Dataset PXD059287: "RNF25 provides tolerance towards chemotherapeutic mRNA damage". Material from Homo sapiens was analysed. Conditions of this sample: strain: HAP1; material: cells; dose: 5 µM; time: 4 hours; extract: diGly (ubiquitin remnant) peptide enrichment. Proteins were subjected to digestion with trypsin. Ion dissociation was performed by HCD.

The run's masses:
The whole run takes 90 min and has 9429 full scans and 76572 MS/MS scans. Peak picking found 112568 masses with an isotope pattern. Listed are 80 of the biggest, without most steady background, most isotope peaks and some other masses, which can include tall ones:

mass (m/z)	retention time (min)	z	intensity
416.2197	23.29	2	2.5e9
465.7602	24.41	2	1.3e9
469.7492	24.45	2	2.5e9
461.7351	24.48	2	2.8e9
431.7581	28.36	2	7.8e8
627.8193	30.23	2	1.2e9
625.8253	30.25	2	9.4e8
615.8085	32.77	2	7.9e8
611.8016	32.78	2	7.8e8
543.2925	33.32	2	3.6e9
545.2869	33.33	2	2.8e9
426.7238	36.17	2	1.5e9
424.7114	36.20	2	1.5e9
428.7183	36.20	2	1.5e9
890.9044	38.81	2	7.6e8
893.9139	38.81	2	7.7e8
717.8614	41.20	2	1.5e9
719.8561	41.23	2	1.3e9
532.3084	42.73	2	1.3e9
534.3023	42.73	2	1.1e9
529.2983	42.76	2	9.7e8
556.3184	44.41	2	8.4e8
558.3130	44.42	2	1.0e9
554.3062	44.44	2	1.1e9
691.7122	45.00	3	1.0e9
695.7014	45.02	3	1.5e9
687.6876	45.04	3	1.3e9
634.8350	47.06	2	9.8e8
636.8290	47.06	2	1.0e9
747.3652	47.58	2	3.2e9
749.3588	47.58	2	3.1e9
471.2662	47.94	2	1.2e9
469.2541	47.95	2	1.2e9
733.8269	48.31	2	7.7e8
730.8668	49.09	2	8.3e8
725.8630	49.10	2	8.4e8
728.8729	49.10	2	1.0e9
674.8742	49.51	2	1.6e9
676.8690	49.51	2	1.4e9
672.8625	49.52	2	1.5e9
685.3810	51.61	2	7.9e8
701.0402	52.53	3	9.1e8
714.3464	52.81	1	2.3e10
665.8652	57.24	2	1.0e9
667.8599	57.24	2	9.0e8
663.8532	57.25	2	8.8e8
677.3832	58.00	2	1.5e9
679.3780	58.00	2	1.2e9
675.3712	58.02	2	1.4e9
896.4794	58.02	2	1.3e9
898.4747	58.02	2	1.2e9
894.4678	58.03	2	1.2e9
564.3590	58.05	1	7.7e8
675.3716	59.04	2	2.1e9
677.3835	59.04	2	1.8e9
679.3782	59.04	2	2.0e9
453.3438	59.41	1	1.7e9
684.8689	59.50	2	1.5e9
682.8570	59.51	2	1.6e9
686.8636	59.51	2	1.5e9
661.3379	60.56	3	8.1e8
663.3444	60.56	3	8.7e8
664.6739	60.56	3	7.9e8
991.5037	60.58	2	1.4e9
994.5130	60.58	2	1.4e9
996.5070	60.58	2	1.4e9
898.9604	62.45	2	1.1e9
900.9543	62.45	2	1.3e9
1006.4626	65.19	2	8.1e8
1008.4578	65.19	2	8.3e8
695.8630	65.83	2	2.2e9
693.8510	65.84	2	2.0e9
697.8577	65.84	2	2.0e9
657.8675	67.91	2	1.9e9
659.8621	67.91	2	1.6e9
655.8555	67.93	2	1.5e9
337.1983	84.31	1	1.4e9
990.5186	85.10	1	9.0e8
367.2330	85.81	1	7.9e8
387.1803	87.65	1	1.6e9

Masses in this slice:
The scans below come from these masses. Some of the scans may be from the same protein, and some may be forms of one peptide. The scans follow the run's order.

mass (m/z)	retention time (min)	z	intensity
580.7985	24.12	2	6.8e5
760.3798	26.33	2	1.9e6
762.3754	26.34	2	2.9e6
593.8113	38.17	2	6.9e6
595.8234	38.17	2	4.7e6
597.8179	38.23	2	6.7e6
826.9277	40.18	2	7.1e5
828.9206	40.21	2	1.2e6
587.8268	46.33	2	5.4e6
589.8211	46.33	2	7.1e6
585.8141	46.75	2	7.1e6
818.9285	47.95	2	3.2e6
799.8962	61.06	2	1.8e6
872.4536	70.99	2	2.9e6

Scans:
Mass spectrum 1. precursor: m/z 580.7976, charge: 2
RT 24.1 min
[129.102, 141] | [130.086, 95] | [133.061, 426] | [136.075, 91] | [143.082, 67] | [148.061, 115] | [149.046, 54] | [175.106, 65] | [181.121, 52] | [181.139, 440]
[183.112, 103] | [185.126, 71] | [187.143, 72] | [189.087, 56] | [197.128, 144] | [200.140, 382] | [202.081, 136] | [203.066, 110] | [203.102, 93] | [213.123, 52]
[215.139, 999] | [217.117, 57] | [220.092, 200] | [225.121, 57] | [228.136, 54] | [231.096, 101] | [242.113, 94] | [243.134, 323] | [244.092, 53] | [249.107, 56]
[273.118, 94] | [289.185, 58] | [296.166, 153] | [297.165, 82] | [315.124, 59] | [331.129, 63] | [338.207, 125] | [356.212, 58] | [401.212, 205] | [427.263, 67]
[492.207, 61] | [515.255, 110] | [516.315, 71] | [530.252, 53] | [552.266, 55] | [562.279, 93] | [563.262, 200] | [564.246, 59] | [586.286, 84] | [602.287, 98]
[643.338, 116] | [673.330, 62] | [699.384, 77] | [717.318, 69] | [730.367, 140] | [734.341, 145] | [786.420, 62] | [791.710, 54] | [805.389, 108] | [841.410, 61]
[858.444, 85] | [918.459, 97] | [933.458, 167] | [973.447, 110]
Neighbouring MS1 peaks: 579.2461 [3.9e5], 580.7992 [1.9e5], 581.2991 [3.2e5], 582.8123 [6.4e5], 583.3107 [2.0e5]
Fragment matches: 133.06 y1 +N, 220.09 y2 +S, 492.21 y5 +SNA, 734.34 y6 +K[+114.0429], 805.39 y7 +A, 918.46 y8 +L, 243.13 b2 +EI, 356.21 b3 +L, 427.26 b4 +A, 202.08 y2-H2O, 203.07 y2-NH3, 273.12 y3-H2O, 717.32 y6-NH3, 225.12 b2-H2O, 338.21 b3-H2O, 215.14 a2, 401.21 int(AK[+114.0429]S), 515.26 int(AK[+114.0429]SN)
Proposed peptide: EILAK[+114.0429]SNASN [high]

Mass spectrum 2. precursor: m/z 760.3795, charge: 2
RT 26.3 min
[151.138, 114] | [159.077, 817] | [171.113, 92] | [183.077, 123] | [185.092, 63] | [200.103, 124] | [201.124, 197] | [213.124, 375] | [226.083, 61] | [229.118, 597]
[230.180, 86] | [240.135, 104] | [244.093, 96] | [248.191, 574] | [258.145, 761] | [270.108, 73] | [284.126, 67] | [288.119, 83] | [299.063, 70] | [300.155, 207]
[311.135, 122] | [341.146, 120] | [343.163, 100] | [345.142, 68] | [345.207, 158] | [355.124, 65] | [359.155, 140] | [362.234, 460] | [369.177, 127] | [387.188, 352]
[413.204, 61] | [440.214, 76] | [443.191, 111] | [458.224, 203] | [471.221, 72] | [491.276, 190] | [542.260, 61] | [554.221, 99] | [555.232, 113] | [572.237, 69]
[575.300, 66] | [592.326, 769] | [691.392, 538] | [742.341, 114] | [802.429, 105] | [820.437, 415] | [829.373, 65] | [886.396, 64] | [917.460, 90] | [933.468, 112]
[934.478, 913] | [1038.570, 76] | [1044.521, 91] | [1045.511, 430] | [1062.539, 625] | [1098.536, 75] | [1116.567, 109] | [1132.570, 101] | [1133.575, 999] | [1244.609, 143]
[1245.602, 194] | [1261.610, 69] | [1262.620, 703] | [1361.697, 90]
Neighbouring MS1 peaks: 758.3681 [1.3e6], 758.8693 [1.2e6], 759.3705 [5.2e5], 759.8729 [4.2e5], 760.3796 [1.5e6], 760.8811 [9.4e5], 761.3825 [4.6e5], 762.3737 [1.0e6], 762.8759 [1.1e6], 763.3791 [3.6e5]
Fragment matches: 151.14 y1 +K[+4.0251], 248.19 y2 +P, 362.23 y3 +N, 491.28 y4 +E, 592.33 y5 +T, 691.39 y6 +V, 820.44 y7 +E, 934.48 y8 +N, 1062.54 y9 +Q, 1133.58 y10 +A, 1262.62 y11 +E, 1361.70 y12 +V, 159.08 b2 +SA, 258.15 b3 +V, 387.19 b4 +E, 458.22 b5 +A, 829.37 b8 +QNE, 230.18 y2-H2O, 345.21 y3-NH3, 575.30 y5-NH3, 802.43 y7-H2O, 917.46 y8-NH3, 1044.52 y9-H2O, 1045.51 y9-NH3, 1244.61 y11-H2O, 1245.60 y11-NH3, 240.14 b3-H2O, 369.18 b4-H2O, 440.21 b5-H2O, 171.11 int(AV), 200.10 int(AQ), 201.12 int(VT), 226.08 int(NE-H2O), 229.12 int(VE), 244.09 int(NE), 300.16 int(AVE), 341.15 int(ENP), 343.16 int(NEV), 345.14 int(TEN), 443.19 int(EAQN), 471.22 int(QNEV)
Proposed peptide: SAVEAQNEVTENPK[+4.0251] [high]

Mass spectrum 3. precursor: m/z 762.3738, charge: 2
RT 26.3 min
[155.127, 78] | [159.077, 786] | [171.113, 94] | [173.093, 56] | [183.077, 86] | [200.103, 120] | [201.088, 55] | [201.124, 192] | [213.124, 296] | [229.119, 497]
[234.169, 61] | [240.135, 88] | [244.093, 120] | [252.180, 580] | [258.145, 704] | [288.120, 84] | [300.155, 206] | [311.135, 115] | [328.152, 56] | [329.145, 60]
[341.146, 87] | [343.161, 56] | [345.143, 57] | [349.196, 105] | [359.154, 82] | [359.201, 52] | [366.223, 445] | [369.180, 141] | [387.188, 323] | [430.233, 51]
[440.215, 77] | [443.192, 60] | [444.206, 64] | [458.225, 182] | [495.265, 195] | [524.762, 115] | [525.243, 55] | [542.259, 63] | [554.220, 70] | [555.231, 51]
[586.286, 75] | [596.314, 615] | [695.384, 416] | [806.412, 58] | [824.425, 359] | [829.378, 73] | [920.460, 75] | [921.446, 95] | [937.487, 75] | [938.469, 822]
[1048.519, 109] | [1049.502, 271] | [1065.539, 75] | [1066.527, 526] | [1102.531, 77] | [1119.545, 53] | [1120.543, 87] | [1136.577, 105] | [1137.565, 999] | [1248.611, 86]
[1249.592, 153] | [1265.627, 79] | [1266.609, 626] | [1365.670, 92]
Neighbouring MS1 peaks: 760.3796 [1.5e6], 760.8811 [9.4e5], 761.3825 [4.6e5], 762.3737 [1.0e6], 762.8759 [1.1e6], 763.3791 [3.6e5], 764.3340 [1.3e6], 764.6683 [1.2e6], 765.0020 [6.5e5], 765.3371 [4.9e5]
Relative to scan 2, this peptide measures about 3.99 Da heavier. Shared peaks include that scan's b2, b3, b4 and b5. Moved by the same mass: scan 2's y1 to 155.13, y2 to 252.18, y3 to 366.22, y4 to 495.27, y5 to 596.31.
Fragment matches: 155.13 y1 +K[+8.0142], 252.18 y2 +P, 366.22 y3 +N, 495.27 y4 +E, 596.31 y5 +T, 695.38 y6 +V, 824.43 y7 +E, 938.47 y8 +N, 1066.53 y9 +Q, 1137.57 y10 +A, 1266.61 y11 +E, 1365.67 y12 +V, 159.08 b2 +SA, 258.15 b3 +V, 387.19 b4 +E, 458.23 b5 +A, 586.29 b6 +Q, 234.17 y2-H2O, 349.20 y3-NH3, 806.41 y7-H2O, 920.46 y8-H2O, 921.45 y8-NH3, 1048.52 y9-H2O, 1049.50 y9-NH3, 524.76 y9-H2O^2, 1119.55 y10-H2O, 1120.54 y10-NH3, 1249.59 y11-NH3, 240.14 b3-H2O, 369.18 b4-H2O, 440.22 b5-H2O, 430.23 a5, 171.11 int(AV), 173.09 int(EA-CO), 183.08 int(EA-H2O), 200.10 int(AQ), 201.09 int(EA), 201.12 int(VT), 229.12 int(VE), 244.09 int(NE), 300.16 int(AVE), 311.14 int(EAQ-H2O), 329.15 int(EAQ), 341.15 int(ENP), 343.16 int(NEV), 345.14 int(TEN), 443.19 int(EAQN)
Proposed peptide: SAVEAQNEVTENPK[+8.0142] [high]

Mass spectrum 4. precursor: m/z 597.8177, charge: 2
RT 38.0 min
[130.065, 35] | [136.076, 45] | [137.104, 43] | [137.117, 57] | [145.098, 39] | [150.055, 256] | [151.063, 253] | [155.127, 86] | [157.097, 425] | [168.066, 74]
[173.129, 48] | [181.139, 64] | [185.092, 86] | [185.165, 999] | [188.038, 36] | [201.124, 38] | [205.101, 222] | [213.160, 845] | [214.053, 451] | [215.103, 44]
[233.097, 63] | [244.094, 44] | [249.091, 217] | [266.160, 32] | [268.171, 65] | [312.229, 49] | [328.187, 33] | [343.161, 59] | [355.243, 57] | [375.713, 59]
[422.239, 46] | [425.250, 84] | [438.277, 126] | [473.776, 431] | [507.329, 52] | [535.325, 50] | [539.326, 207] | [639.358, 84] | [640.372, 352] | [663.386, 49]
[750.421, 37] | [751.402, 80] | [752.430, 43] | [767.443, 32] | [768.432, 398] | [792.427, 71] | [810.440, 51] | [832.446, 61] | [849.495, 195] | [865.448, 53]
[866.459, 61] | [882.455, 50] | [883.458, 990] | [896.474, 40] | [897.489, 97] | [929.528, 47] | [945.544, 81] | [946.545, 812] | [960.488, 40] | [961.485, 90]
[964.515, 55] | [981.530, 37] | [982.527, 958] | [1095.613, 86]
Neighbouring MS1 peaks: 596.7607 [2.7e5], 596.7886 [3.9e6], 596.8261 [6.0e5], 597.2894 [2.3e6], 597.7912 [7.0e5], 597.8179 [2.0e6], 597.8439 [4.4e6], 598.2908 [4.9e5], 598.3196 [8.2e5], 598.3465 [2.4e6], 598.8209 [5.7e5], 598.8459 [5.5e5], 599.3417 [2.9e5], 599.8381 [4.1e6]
Fragment matches: 155.13 y1 +K[+8.0142], 639.36 y5, 849.50 y7 +PI, 425.25 y7^2, 946.55 y8 +P, 473.78 y8^2, 249.09 b2 +TM[+15.9949], 137.12 y1-H2O, 266.16 y2-H2O, 185.09 b2-CH4SO
Proposed peptide: TM[+15.9949]PPINLQEK[+8.0142] [high]

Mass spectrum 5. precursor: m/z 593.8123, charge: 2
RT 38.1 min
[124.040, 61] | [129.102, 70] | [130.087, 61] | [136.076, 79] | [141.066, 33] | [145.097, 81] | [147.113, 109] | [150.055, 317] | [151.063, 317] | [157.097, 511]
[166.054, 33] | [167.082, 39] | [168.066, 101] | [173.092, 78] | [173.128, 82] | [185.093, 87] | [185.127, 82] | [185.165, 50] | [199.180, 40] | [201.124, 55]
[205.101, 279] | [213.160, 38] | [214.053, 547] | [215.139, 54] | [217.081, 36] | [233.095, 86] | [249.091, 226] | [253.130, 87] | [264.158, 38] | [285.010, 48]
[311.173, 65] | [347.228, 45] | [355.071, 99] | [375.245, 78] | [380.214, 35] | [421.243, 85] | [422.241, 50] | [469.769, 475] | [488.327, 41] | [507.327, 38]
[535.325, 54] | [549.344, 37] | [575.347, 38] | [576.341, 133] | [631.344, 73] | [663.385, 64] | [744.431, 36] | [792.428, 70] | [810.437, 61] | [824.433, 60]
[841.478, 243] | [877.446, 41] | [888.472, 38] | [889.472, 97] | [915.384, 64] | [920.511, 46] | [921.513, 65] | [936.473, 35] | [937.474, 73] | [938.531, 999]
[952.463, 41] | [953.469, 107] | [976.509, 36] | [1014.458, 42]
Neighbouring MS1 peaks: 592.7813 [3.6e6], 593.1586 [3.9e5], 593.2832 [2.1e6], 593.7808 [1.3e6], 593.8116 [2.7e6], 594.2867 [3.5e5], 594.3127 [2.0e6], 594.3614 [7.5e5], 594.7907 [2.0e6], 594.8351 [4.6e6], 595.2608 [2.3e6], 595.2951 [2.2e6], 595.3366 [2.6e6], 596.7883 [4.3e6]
Compared with scan 4, this peptide measures about 8.01 Da lighter. The peaks in common include that scan's b2. Moved by the same mass, divided by the ion's charge: scan 4's y1 to 147.11, y5 to 631.34, y7 to 841.48, y7^2 to 421.24, y8 to 938.53.
Fragment matches: 147.11 y1 +K, 631.34 y5, 744.43 y6 +I, 841.48 y7 +P, 421.24 y7^2, 938.53 y8 +P, 469.77 y8^2, 249.09 b2 +TM[+15.9949], 129.10 y1-H2O, 130.09 y1-NH3, 921.51 y8-NH3, 185.09 b2-CH4SO, 976.51 b9-CH4SO, 422.24 int(PPIN), 535.33 int(PPINL), 663.39 int(PPINLQ)
Proposed peptide: TM[+15.9949]PPINLQEK [high]

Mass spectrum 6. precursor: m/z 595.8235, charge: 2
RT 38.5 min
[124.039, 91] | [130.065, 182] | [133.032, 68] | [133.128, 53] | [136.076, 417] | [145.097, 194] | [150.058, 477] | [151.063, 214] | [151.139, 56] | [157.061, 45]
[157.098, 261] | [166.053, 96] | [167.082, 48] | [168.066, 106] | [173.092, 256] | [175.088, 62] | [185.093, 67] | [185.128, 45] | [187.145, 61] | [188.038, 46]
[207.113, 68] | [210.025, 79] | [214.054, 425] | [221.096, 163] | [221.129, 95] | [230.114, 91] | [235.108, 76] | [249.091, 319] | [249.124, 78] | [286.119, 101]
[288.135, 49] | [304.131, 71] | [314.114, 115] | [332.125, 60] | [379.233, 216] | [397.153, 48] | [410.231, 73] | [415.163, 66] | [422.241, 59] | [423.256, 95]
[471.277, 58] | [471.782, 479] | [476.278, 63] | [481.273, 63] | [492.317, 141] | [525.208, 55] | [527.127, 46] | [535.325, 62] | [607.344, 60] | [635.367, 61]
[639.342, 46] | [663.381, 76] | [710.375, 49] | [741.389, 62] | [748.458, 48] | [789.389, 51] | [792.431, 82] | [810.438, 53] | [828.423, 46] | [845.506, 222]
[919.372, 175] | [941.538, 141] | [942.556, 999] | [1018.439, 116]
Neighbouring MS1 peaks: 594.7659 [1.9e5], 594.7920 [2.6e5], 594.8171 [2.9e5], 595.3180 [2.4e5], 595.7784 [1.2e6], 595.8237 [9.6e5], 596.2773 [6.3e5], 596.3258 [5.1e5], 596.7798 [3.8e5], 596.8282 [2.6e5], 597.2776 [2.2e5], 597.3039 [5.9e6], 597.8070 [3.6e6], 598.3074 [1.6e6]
Compared with scan 5, this peptide measures about 4.02 Da heavier. The peaks in common include that scan's b2. Moved by the same mass, divided by the ion's charge: that scan's y1 to 151.14, y5 to 635.37, y6 to 748.46, y7 to 845.51, y7^2 to 423.26.
Fragment matches: 151.14 y1 +K[+4.0251], 635.37 y5, 748.46 y6 +I, 845.51 y7 +P, 423.26 y7^2, 942.56 y8 +P, 471.78 y8^2, 249.09 b2 +TM[+15.9949], 133.13 y1-H2O, 185.09 b2-CH4SO, 221.10 a2, 422.24 int(PPIN), 535.33 int(PPINL), 663.38 int(PPINLQ)
Proposed peptide: TM[+15.9949]PPINLQEK[+4.0251] [high]

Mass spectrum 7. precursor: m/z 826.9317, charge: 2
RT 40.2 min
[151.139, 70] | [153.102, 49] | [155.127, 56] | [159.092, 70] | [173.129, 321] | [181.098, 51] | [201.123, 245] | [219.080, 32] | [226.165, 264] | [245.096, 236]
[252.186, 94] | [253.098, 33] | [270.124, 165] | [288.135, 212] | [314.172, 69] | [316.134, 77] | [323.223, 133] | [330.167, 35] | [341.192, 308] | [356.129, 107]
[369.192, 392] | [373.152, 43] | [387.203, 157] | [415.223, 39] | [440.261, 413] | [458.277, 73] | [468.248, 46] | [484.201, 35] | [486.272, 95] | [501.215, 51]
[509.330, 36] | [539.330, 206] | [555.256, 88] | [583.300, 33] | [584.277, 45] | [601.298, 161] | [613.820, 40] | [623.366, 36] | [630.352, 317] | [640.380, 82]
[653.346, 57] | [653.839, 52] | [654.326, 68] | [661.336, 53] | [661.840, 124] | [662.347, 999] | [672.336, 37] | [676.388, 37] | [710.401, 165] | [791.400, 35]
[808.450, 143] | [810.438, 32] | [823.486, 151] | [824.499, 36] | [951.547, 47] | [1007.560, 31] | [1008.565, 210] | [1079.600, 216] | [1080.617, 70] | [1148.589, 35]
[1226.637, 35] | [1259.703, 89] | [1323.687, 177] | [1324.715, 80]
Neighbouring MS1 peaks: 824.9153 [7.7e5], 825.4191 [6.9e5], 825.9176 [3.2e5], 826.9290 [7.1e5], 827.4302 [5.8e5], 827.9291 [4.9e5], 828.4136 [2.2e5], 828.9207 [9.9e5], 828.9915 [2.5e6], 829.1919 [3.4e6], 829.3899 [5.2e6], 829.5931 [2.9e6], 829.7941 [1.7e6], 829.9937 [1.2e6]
Fragment matches: 151.14 y1 +K[+4.0251], 252.19 y2 +T, 323.22 y3 +A, 509.33 y5 +SV, 623.37 y6 +N, 710.40 y7 +S, 823.49 y8 +L, 951.55 y9 +Q, 1008.57 y10 +G, 1079.60 y11 +A, 1226.64 y12 +M[+15.9949], 613.82 y12^2, 1323.69 y13 +P, 662.35 y13^2, 201.12 b2 +SL, 330.17 b3 +E, 630.35 y13-CH4SO^2, 653.35 y13-H2O^2, 653.84 y13-NH3^2, 173.13 a2, 316.13 int(PM[+15.9949]A), 373.15 int(PM[+15.9949]AG), 501.22 int(PM[+15.9949]AGQ)
Proposed peptide: SLEPM[+15.9949]AGQLSNSVATK[+4.0251] [high]

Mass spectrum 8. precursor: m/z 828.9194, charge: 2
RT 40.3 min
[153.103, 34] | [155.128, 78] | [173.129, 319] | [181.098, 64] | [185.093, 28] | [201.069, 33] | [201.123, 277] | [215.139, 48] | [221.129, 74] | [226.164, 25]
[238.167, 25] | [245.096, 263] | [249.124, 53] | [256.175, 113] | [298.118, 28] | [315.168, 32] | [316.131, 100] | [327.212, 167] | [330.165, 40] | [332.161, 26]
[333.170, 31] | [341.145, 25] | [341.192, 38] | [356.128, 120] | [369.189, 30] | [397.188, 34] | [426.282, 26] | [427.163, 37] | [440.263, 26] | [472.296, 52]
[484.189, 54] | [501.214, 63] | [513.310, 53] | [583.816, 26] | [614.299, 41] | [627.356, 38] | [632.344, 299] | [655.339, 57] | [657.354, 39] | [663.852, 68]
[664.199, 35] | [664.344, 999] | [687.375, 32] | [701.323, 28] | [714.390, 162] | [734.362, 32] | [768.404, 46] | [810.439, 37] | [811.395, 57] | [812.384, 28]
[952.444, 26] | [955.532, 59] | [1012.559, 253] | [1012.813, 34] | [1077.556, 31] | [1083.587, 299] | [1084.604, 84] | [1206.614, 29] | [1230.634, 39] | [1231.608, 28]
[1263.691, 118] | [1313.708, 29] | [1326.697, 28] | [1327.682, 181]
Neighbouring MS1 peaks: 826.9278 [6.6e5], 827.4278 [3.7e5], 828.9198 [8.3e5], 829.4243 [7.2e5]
Compared with scan 7, this peptide measures about 3.98 Da heavier. The peaks in common include scan 7's b2 and b3. Shifted by that mass: scan 7's y5 to 513.31, y6 to 627.36, y7 to 714.39, y9 to 955.53, y10 to 1012.56.
Fragment matches: 155.13 y1 +K[+8.0142], 256.18 y2 +T, 327.21 y3 +A, 426.28 y4 +V, 513.31 y5 +S, 627.36 y6 +N, 714.39 y7 +S, 955.53 y9 +QL, 1012.56 y10 +G, 1083.59 y11 +A, 1230.63 y12 +M[+15.9949], 1327.68 y13 +P, 664.34 y13^2, 201.12 b2 +SL, 330.17 b3 +E, 238.17 y2-H2O, 810.44 y8-NH3, 632.34 y13-CH4SO^2, 655.34 y13-H2O^2, 173.13 a2, 245.10 int(PM[+15.9949]), 315.17 int(LSN), 316.13 int(PM[+15.9949]A), 501.21 int(PM[+15.9949]AGQ), 614.30 int(PM[+15.9949]AGQL)
Proposed peptide: SLEPM[+15.9949]AGQLSNSVATK[+8.0142] [high]

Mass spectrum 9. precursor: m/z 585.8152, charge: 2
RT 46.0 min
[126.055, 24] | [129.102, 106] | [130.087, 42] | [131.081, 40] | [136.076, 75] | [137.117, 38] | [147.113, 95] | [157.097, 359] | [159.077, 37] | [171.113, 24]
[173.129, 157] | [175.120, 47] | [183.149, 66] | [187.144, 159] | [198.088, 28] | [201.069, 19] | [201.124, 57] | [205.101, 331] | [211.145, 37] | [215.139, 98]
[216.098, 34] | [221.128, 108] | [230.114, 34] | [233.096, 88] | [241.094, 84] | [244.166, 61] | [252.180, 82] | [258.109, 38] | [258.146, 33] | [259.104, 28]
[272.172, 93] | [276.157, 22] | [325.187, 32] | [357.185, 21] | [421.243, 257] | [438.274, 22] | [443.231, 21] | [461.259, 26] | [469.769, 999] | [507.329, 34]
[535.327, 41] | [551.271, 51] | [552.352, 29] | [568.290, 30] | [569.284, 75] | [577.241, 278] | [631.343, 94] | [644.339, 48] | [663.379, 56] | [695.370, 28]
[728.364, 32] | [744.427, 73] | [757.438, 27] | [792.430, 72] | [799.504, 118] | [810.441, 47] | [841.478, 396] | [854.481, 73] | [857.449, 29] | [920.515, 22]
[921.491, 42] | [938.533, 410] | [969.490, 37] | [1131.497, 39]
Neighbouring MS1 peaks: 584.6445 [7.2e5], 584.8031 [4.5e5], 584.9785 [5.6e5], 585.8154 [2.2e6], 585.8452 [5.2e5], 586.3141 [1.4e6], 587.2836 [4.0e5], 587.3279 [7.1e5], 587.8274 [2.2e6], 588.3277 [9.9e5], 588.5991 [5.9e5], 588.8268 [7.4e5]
Compared with scan 5, the neutral mass is about 15.99 Da lighter. Shared peaks include that scan's y1, y5, y6, y7, y7^2, y8 and y8^2. Shifted by that mass: that scan's b2 to 233.10.
Fragment matches: 147.11 y1 +K, 276.16 y2 +E, 631.34 y5 +NLQ, 744.43 y6 +I, 841.48 y7 +P, 421.24 y7^2, 938.53 y8 +P, 469.77 y8^2, 233.10 b2 +TM, 129.10 y1-H2O, 130.09 y1-NH3, 258.15 y2-H2O, 920.52 y8-H2O, 461.26 y8-NH3^2, 205.10 a2, 183.15 int(PI-CO), 211.15 int(PI), 230.11 int(QE-CO), 258.11 int(QE), 325.19 int(PIN), 438.27 int(PINL), 535.33 int(PPINL), 695.37 int(PINLQE)
Proposed peptide: TMPPINLQEK [high]

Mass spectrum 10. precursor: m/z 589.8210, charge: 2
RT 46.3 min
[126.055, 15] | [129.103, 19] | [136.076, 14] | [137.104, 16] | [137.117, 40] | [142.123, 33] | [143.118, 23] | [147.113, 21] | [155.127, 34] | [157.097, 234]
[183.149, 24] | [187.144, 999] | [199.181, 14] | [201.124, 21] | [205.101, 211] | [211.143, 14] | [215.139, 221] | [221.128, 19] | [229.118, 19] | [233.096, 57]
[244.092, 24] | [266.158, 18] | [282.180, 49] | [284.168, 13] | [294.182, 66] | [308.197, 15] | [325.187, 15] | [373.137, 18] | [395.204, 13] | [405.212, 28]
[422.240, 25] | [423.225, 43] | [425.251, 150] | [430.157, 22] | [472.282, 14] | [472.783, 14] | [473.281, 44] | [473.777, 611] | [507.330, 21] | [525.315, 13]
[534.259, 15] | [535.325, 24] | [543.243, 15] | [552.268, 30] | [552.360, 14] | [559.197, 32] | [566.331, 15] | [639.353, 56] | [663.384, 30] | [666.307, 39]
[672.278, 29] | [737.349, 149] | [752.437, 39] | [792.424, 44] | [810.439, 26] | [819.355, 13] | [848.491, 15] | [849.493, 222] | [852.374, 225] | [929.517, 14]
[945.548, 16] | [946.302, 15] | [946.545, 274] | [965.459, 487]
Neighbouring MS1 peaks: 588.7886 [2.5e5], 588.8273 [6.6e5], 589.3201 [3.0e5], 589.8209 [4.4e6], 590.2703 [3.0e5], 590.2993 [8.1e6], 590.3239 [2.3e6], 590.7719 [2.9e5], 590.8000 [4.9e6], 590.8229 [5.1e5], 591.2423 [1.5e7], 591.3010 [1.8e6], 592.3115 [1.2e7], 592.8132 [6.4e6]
Against scan 9, the neutral mass is about 8.01 Da heavier. Shared peaks include that scan's b2. Shifted by that mass: that scan's y1 to 155.13, y2 to 284.17, y5 to 639.35, y6 to 752.44, y7 to 849.49.
Fragment matches: 155.13 y1 +K[+8.0142], 284.17 y2 +E, 525.32 y4 +LQ, 639.35 y5 +N, 752.44 y6 +I, 849.49 y7 +P, 425.25 y7^2, 946.55 y8 +P, 473.78 y8^2, 233.10 b2 +TM, 137.12 y1-H2O, 266.16 y2-H2O, 395.20 y3-NH3, 929.52 y8-NH3, 205.10 a2, 308.20 int(PPI), 325.19 int(PIN), 422.24 int(PPIN), 535.33 int(PPINL), 566.33 int(PINLQ), 663.38 int(PPINLQ)
Proposed peptide: TMPPINLQEK[+8.0142] [high]

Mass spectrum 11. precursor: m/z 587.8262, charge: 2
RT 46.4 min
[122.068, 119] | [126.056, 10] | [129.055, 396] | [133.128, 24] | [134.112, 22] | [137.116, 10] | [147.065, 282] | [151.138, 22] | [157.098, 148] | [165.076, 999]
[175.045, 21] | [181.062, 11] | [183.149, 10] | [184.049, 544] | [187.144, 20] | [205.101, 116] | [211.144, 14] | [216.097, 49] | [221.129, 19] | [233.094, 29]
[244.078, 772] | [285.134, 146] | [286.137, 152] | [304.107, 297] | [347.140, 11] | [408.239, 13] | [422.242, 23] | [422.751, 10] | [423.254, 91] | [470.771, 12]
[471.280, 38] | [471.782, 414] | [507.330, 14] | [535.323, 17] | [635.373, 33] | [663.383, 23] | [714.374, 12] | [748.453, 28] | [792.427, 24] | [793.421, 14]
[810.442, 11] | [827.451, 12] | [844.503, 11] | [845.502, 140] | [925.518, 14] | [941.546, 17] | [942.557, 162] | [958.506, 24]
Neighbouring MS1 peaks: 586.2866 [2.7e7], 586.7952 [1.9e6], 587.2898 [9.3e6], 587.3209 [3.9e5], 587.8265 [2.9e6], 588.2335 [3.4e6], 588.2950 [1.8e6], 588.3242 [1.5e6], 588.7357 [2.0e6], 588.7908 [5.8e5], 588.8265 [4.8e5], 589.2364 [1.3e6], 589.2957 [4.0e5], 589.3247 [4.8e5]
Compared with scan 9, the neutral mass is about 4.02 Da heavier. Shared peaks include scan 9's b2. Shifted by that mass, divided by the ion's charge: scan 9's y1 to 151.14, y5 to 635.37, y6 to 748.45, y7 to 845.50, y7^2 to 423.25.
Fragment matches: 151.14 y1 +K[+4.0251], 408.24 y3 +QE, 635.37 y5 +NL, 748.45 y6 +I, 845.50 y7 +P, 423.25 y7^2, 942.56 y8 +P, 471.78 y8^2, 233.09 b2 +TM, 133.13 y1-H2O, 134.11 y1-NH3, 925.52 y8-NH3, 205.10 a2, 422.24 int(PPIN), 535.32 int(PPINL), 663.38 int(PPINLQ)
Proposed peptide: TMPPINLQEK[+4.0251] [high]

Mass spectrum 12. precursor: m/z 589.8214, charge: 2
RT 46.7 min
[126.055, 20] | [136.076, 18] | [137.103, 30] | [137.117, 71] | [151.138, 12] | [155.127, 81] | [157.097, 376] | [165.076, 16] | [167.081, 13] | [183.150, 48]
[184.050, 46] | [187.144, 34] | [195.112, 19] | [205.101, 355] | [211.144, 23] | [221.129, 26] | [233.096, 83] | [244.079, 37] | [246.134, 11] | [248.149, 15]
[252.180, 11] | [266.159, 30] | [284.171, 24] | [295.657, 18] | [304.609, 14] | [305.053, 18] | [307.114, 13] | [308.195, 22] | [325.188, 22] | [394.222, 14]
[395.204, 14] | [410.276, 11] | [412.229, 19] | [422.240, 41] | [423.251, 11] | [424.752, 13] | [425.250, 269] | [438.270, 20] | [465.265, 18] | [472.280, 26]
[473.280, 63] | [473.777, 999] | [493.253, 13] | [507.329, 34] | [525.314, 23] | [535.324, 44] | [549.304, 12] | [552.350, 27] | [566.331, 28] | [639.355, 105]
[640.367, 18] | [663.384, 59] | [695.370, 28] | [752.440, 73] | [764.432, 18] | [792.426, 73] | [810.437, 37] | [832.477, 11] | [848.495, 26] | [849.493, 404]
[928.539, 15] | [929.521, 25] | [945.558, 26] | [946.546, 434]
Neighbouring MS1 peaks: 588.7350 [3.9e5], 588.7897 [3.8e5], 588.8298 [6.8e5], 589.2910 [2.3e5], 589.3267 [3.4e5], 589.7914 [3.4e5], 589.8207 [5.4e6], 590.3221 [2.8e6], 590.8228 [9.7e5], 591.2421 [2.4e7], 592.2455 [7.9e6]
Same precursor as scan 10 and at about the same time. Shared peaks include scan 10's y2, y4, y5, y6, y7, y7^2, y8 and y8^2.
Fragment matches: 155.13 y1 +K[+8.0142], 284.17 y2 +E, 412.23 y3 +Q, 525.31 y4 +L, 639.36 y5 +N, 752.44 y6 +I, 849.49 y7 +P, 425.25 y7^2, 946.55 y8 +P, 473.78 y8^2, 233.10 b2 +TM, 137.12 y1-H2O, 266.16 y2-H2O, 394.22 y3-H2O, 395.20 y3-NH3, 928.54 y8-H2O, 929.52 y8-NH3, 465.27 y8-NH3^2, 205.10 a2, 183.15 int(PI-CO), 195.11 int(PP), 211.14 int(PI), 308.20 int(PPI), 325.19 int(PIN), 422.24 int(PPIN), 438.27 int(PINL), 535.32 int(PPINL), 566.33 int(PINLQ), 663.38 int(PPINLQ), 695.37 int(PINLQE)
Proposed peptide: TMPPINLQEK[+8.0142] [high]

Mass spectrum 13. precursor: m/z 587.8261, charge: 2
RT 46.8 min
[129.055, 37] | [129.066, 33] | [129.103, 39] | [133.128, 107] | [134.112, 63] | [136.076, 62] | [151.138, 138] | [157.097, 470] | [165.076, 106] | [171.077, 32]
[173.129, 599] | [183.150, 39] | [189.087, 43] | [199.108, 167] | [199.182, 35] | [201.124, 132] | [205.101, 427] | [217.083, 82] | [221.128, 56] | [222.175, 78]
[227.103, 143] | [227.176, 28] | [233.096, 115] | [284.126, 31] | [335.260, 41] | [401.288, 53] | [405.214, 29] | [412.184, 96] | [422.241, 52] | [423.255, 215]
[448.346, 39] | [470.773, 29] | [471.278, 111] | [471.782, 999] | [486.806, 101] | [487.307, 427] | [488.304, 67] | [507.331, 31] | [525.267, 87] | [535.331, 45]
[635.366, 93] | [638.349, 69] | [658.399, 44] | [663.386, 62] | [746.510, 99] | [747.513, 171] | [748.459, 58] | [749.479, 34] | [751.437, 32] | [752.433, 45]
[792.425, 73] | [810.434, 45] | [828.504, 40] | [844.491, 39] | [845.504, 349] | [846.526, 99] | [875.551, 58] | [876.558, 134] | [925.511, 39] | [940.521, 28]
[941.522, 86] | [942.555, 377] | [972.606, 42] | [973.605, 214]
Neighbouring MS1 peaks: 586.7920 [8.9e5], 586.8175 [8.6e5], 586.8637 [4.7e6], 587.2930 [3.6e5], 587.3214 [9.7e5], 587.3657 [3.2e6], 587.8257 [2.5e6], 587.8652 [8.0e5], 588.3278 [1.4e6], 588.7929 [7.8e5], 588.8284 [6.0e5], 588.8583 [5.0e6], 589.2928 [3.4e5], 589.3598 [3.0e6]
The same precursor as scan 11 and at about the same time. Recurring here: that scan's b2, y1, y5, y7, y7^2, y8 and y8^2.
Fragment matches: 151.14 y1 +K[+4.0251], 635.37 y5, 845.50 y7 +PI, 423.26 y7^2, 942.56 y8 +P, 471.78 y8^2, 233.10 b2 +TM, 133.13 y1-H2O, 134.11 y1-NH3, 205.10 a2, 422.24 int(PPIN), 663.39 int(PPINLQ)
Proposed peptide: TMPPINLQEK[+4.0251] [high]

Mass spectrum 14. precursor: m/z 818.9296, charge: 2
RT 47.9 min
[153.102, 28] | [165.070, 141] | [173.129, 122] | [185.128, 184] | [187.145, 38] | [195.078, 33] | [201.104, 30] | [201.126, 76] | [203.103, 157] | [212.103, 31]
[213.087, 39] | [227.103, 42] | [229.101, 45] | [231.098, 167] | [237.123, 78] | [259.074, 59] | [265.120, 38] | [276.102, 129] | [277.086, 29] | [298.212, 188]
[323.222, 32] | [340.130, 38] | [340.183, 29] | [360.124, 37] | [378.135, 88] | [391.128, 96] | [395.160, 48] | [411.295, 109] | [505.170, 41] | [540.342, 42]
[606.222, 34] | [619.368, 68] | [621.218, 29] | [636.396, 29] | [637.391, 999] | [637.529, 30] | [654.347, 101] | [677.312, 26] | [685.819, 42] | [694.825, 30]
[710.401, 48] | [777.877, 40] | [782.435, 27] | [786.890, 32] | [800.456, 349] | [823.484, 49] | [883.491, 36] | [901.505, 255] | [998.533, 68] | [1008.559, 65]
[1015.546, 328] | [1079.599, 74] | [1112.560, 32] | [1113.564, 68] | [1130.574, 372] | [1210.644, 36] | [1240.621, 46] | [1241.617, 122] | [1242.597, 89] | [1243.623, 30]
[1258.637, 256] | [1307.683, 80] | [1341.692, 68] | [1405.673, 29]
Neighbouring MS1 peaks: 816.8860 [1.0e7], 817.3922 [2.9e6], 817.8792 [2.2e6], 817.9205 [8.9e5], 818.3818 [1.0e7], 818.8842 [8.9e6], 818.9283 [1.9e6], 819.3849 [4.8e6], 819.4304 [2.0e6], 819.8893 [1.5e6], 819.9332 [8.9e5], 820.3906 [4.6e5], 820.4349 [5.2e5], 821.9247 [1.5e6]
Against scan 7, this peptide measures about 16.00 Da lighter. The peaks in common include that scan's b2, y3, y7, y8, y10 and y11. Moved by the same mass, divided by the ion's charge: scan 7's y12 to 1210.64, y13 to 1307.68, y13^2 to 654.35.
Fragment matches: 323.22 y3 +ATK[+4.0251], 710.40 y7, 823.48 y8 +L, 1008.56 y10 +GQ, 1079.60 y11 +A, 1210.64 y12 +M, 1307.68 y13 +P, 654.35 y13^2, 201.13 b2 +SL, 173.13 a2
Proposed peptide: SLEPMAGQLSNSVATK[+4.0251] [fairly high]

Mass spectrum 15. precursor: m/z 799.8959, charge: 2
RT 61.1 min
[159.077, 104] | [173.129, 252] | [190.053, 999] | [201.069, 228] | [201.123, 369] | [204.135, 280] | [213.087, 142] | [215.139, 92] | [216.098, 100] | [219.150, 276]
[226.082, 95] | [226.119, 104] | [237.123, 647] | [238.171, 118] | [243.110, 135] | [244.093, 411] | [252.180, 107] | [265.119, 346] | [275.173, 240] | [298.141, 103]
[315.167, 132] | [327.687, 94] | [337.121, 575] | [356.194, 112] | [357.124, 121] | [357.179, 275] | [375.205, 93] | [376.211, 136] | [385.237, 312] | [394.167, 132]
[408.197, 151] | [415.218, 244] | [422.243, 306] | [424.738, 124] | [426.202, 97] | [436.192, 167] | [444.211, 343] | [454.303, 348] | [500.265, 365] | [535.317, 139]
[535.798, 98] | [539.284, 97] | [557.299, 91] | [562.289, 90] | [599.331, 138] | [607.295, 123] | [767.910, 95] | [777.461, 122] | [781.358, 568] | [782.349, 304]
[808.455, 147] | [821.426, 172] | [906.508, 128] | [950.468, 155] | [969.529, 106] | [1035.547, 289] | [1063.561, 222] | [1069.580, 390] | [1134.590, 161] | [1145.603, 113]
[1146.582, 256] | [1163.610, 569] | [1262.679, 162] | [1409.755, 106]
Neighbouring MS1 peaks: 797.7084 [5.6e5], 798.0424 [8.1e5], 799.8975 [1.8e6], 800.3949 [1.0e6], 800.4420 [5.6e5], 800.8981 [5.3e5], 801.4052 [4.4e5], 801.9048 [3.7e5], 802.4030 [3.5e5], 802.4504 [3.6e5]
Fragment matches: 204.14 y2 +GK, 275.17 y3 +A, 422.24 y4 +F, 535.32 y5 +I, 777.46 y6 +K[+114.0429], 906.51 y7 +E, 1035.55 y8 +E, 1163.61 y9 +Q, 1262.68 y10 +V, 1409.76 y11 +F, 190.05 b1 +[+42.0106]-M[+15.9949], 337.12 b2 +F, 436.19 b3 +V, 1145.60 y9-H2O, 1146.58 y9-NH3, 408.20 a3, 357.18 int(VQE), 375.21 int(FVQ)
Proposed peptide: [+42.0106]-M[+15.9949]FVQEEK[+114.0429]IFAGK [high]

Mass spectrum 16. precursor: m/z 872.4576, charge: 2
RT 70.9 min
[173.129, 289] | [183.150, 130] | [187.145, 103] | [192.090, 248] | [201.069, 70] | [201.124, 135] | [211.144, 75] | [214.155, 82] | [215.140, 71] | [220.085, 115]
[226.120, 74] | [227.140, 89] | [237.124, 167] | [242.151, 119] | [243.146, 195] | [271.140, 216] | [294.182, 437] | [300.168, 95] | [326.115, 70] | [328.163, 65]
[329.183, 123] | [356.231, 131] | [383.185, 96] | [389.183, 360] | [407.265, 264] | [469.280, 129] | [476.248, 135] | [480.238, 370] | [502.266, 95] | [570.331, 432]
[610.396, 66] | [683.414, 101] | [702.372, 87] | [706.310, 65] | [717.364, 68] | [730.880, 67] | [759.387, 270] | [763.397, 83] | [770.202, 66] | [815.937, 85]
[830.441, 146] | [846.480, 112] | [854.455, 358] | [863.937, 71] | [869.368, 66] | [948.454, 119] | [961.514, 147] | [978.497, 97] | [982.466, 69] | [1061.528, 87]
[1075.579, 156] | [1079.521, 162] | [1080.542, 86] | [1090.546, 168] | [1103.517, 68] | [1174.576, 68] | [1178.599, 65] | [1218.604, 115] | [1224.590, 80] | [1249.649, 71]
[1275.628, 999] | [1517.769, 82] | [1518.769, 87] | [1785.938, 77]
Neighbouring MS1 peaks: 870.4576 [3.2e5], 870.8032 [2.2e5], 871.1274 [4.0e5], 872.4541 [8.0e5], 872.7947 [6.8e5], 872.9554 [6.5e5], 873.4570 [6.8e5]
Fragment matches: 294.18 y2 +FK, 407.27 y3 +L, 570.33 y4 +Y, 683.41 y5 +I, 846.48 y6 +Y, 961.51 y7 +D, 1090.55 y8 +E, 1218.60 y9 +Q, 1275.63 y10 +G, 1517.77 y11 +K[+114.0429], 759.39 y11^2, 815.94 y12^2 +L, 227.14 b2 +[+42.0106]-AL, 469.28 b3 +K[+114.0429], 1174.58 b9, 863.94 p-NH3^2, 1518.77 y11 isotope
Proposed peptide: [+42.0106]-ALK[+114.0429]GQEDYIYLFK [high]

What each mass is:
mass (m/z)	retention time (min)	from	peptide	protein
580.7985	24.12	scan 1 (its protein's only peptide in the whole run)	EILAK[+114.0429]SNASN	CEP120 (rests on one peptide)
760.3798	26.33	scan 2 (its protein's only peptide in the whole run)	SAVEAQNEVTENPK[+4.0251]	LRRFIP1 (rests on one peptide)
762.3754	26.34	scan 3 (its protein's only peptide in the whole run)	SAVEAQNEVTENPK[+8.0142]	LRRFIP1 (rests on one peptide)
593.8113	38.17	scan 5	TM[+15.9949]PPINLQEK	EDC4
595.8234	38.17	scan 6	TM[+15.9949]PPINLQEK[+4.0251]	EDC4
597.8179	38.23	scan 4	TM[+15.9949]PPINLQEK[+8.0142]	EDC4
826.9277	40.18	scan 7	SLEPM[+15.9949]AGQLSNSVATK[+4.0251]	EDC4
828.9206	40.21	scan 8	SLEPM[+15.9949]AGQLSNSVATK[+8.0142]	EDC4
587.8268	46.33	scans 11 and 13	TMPPINLQEK[+4.0251]	EDC4
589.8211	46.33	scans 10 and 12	TMPPINLQEK[+8.0142]	EDC4
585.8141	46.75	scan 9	TMPPINLQEK	EDC4
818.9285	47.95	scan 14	SLEPMAGQLSNSVATK[+4.0251]	EDC4
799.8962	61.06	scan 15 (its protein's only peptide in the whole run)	[+42.0106]-M[+15.9949]FVQEEK[+114.0429]IFAGK	UBAC1 (rests on one peptide)
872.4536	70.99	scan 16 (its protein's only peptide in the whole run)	[+42.0106]-ALK[+114.0429]GQEDYIYLFK	KLHL23 (rests on one peptide)

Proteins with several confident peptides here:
- Scans 4, 5, 6, 7, 8, 9, 10, 11, 12, 13 and 14: 2 peptides of Enhancer of mRNA-decapping protein 4 (EDC4, Q6P2E9). These scans cover residues 68-77 and 1058-1073 of its 1401 residues.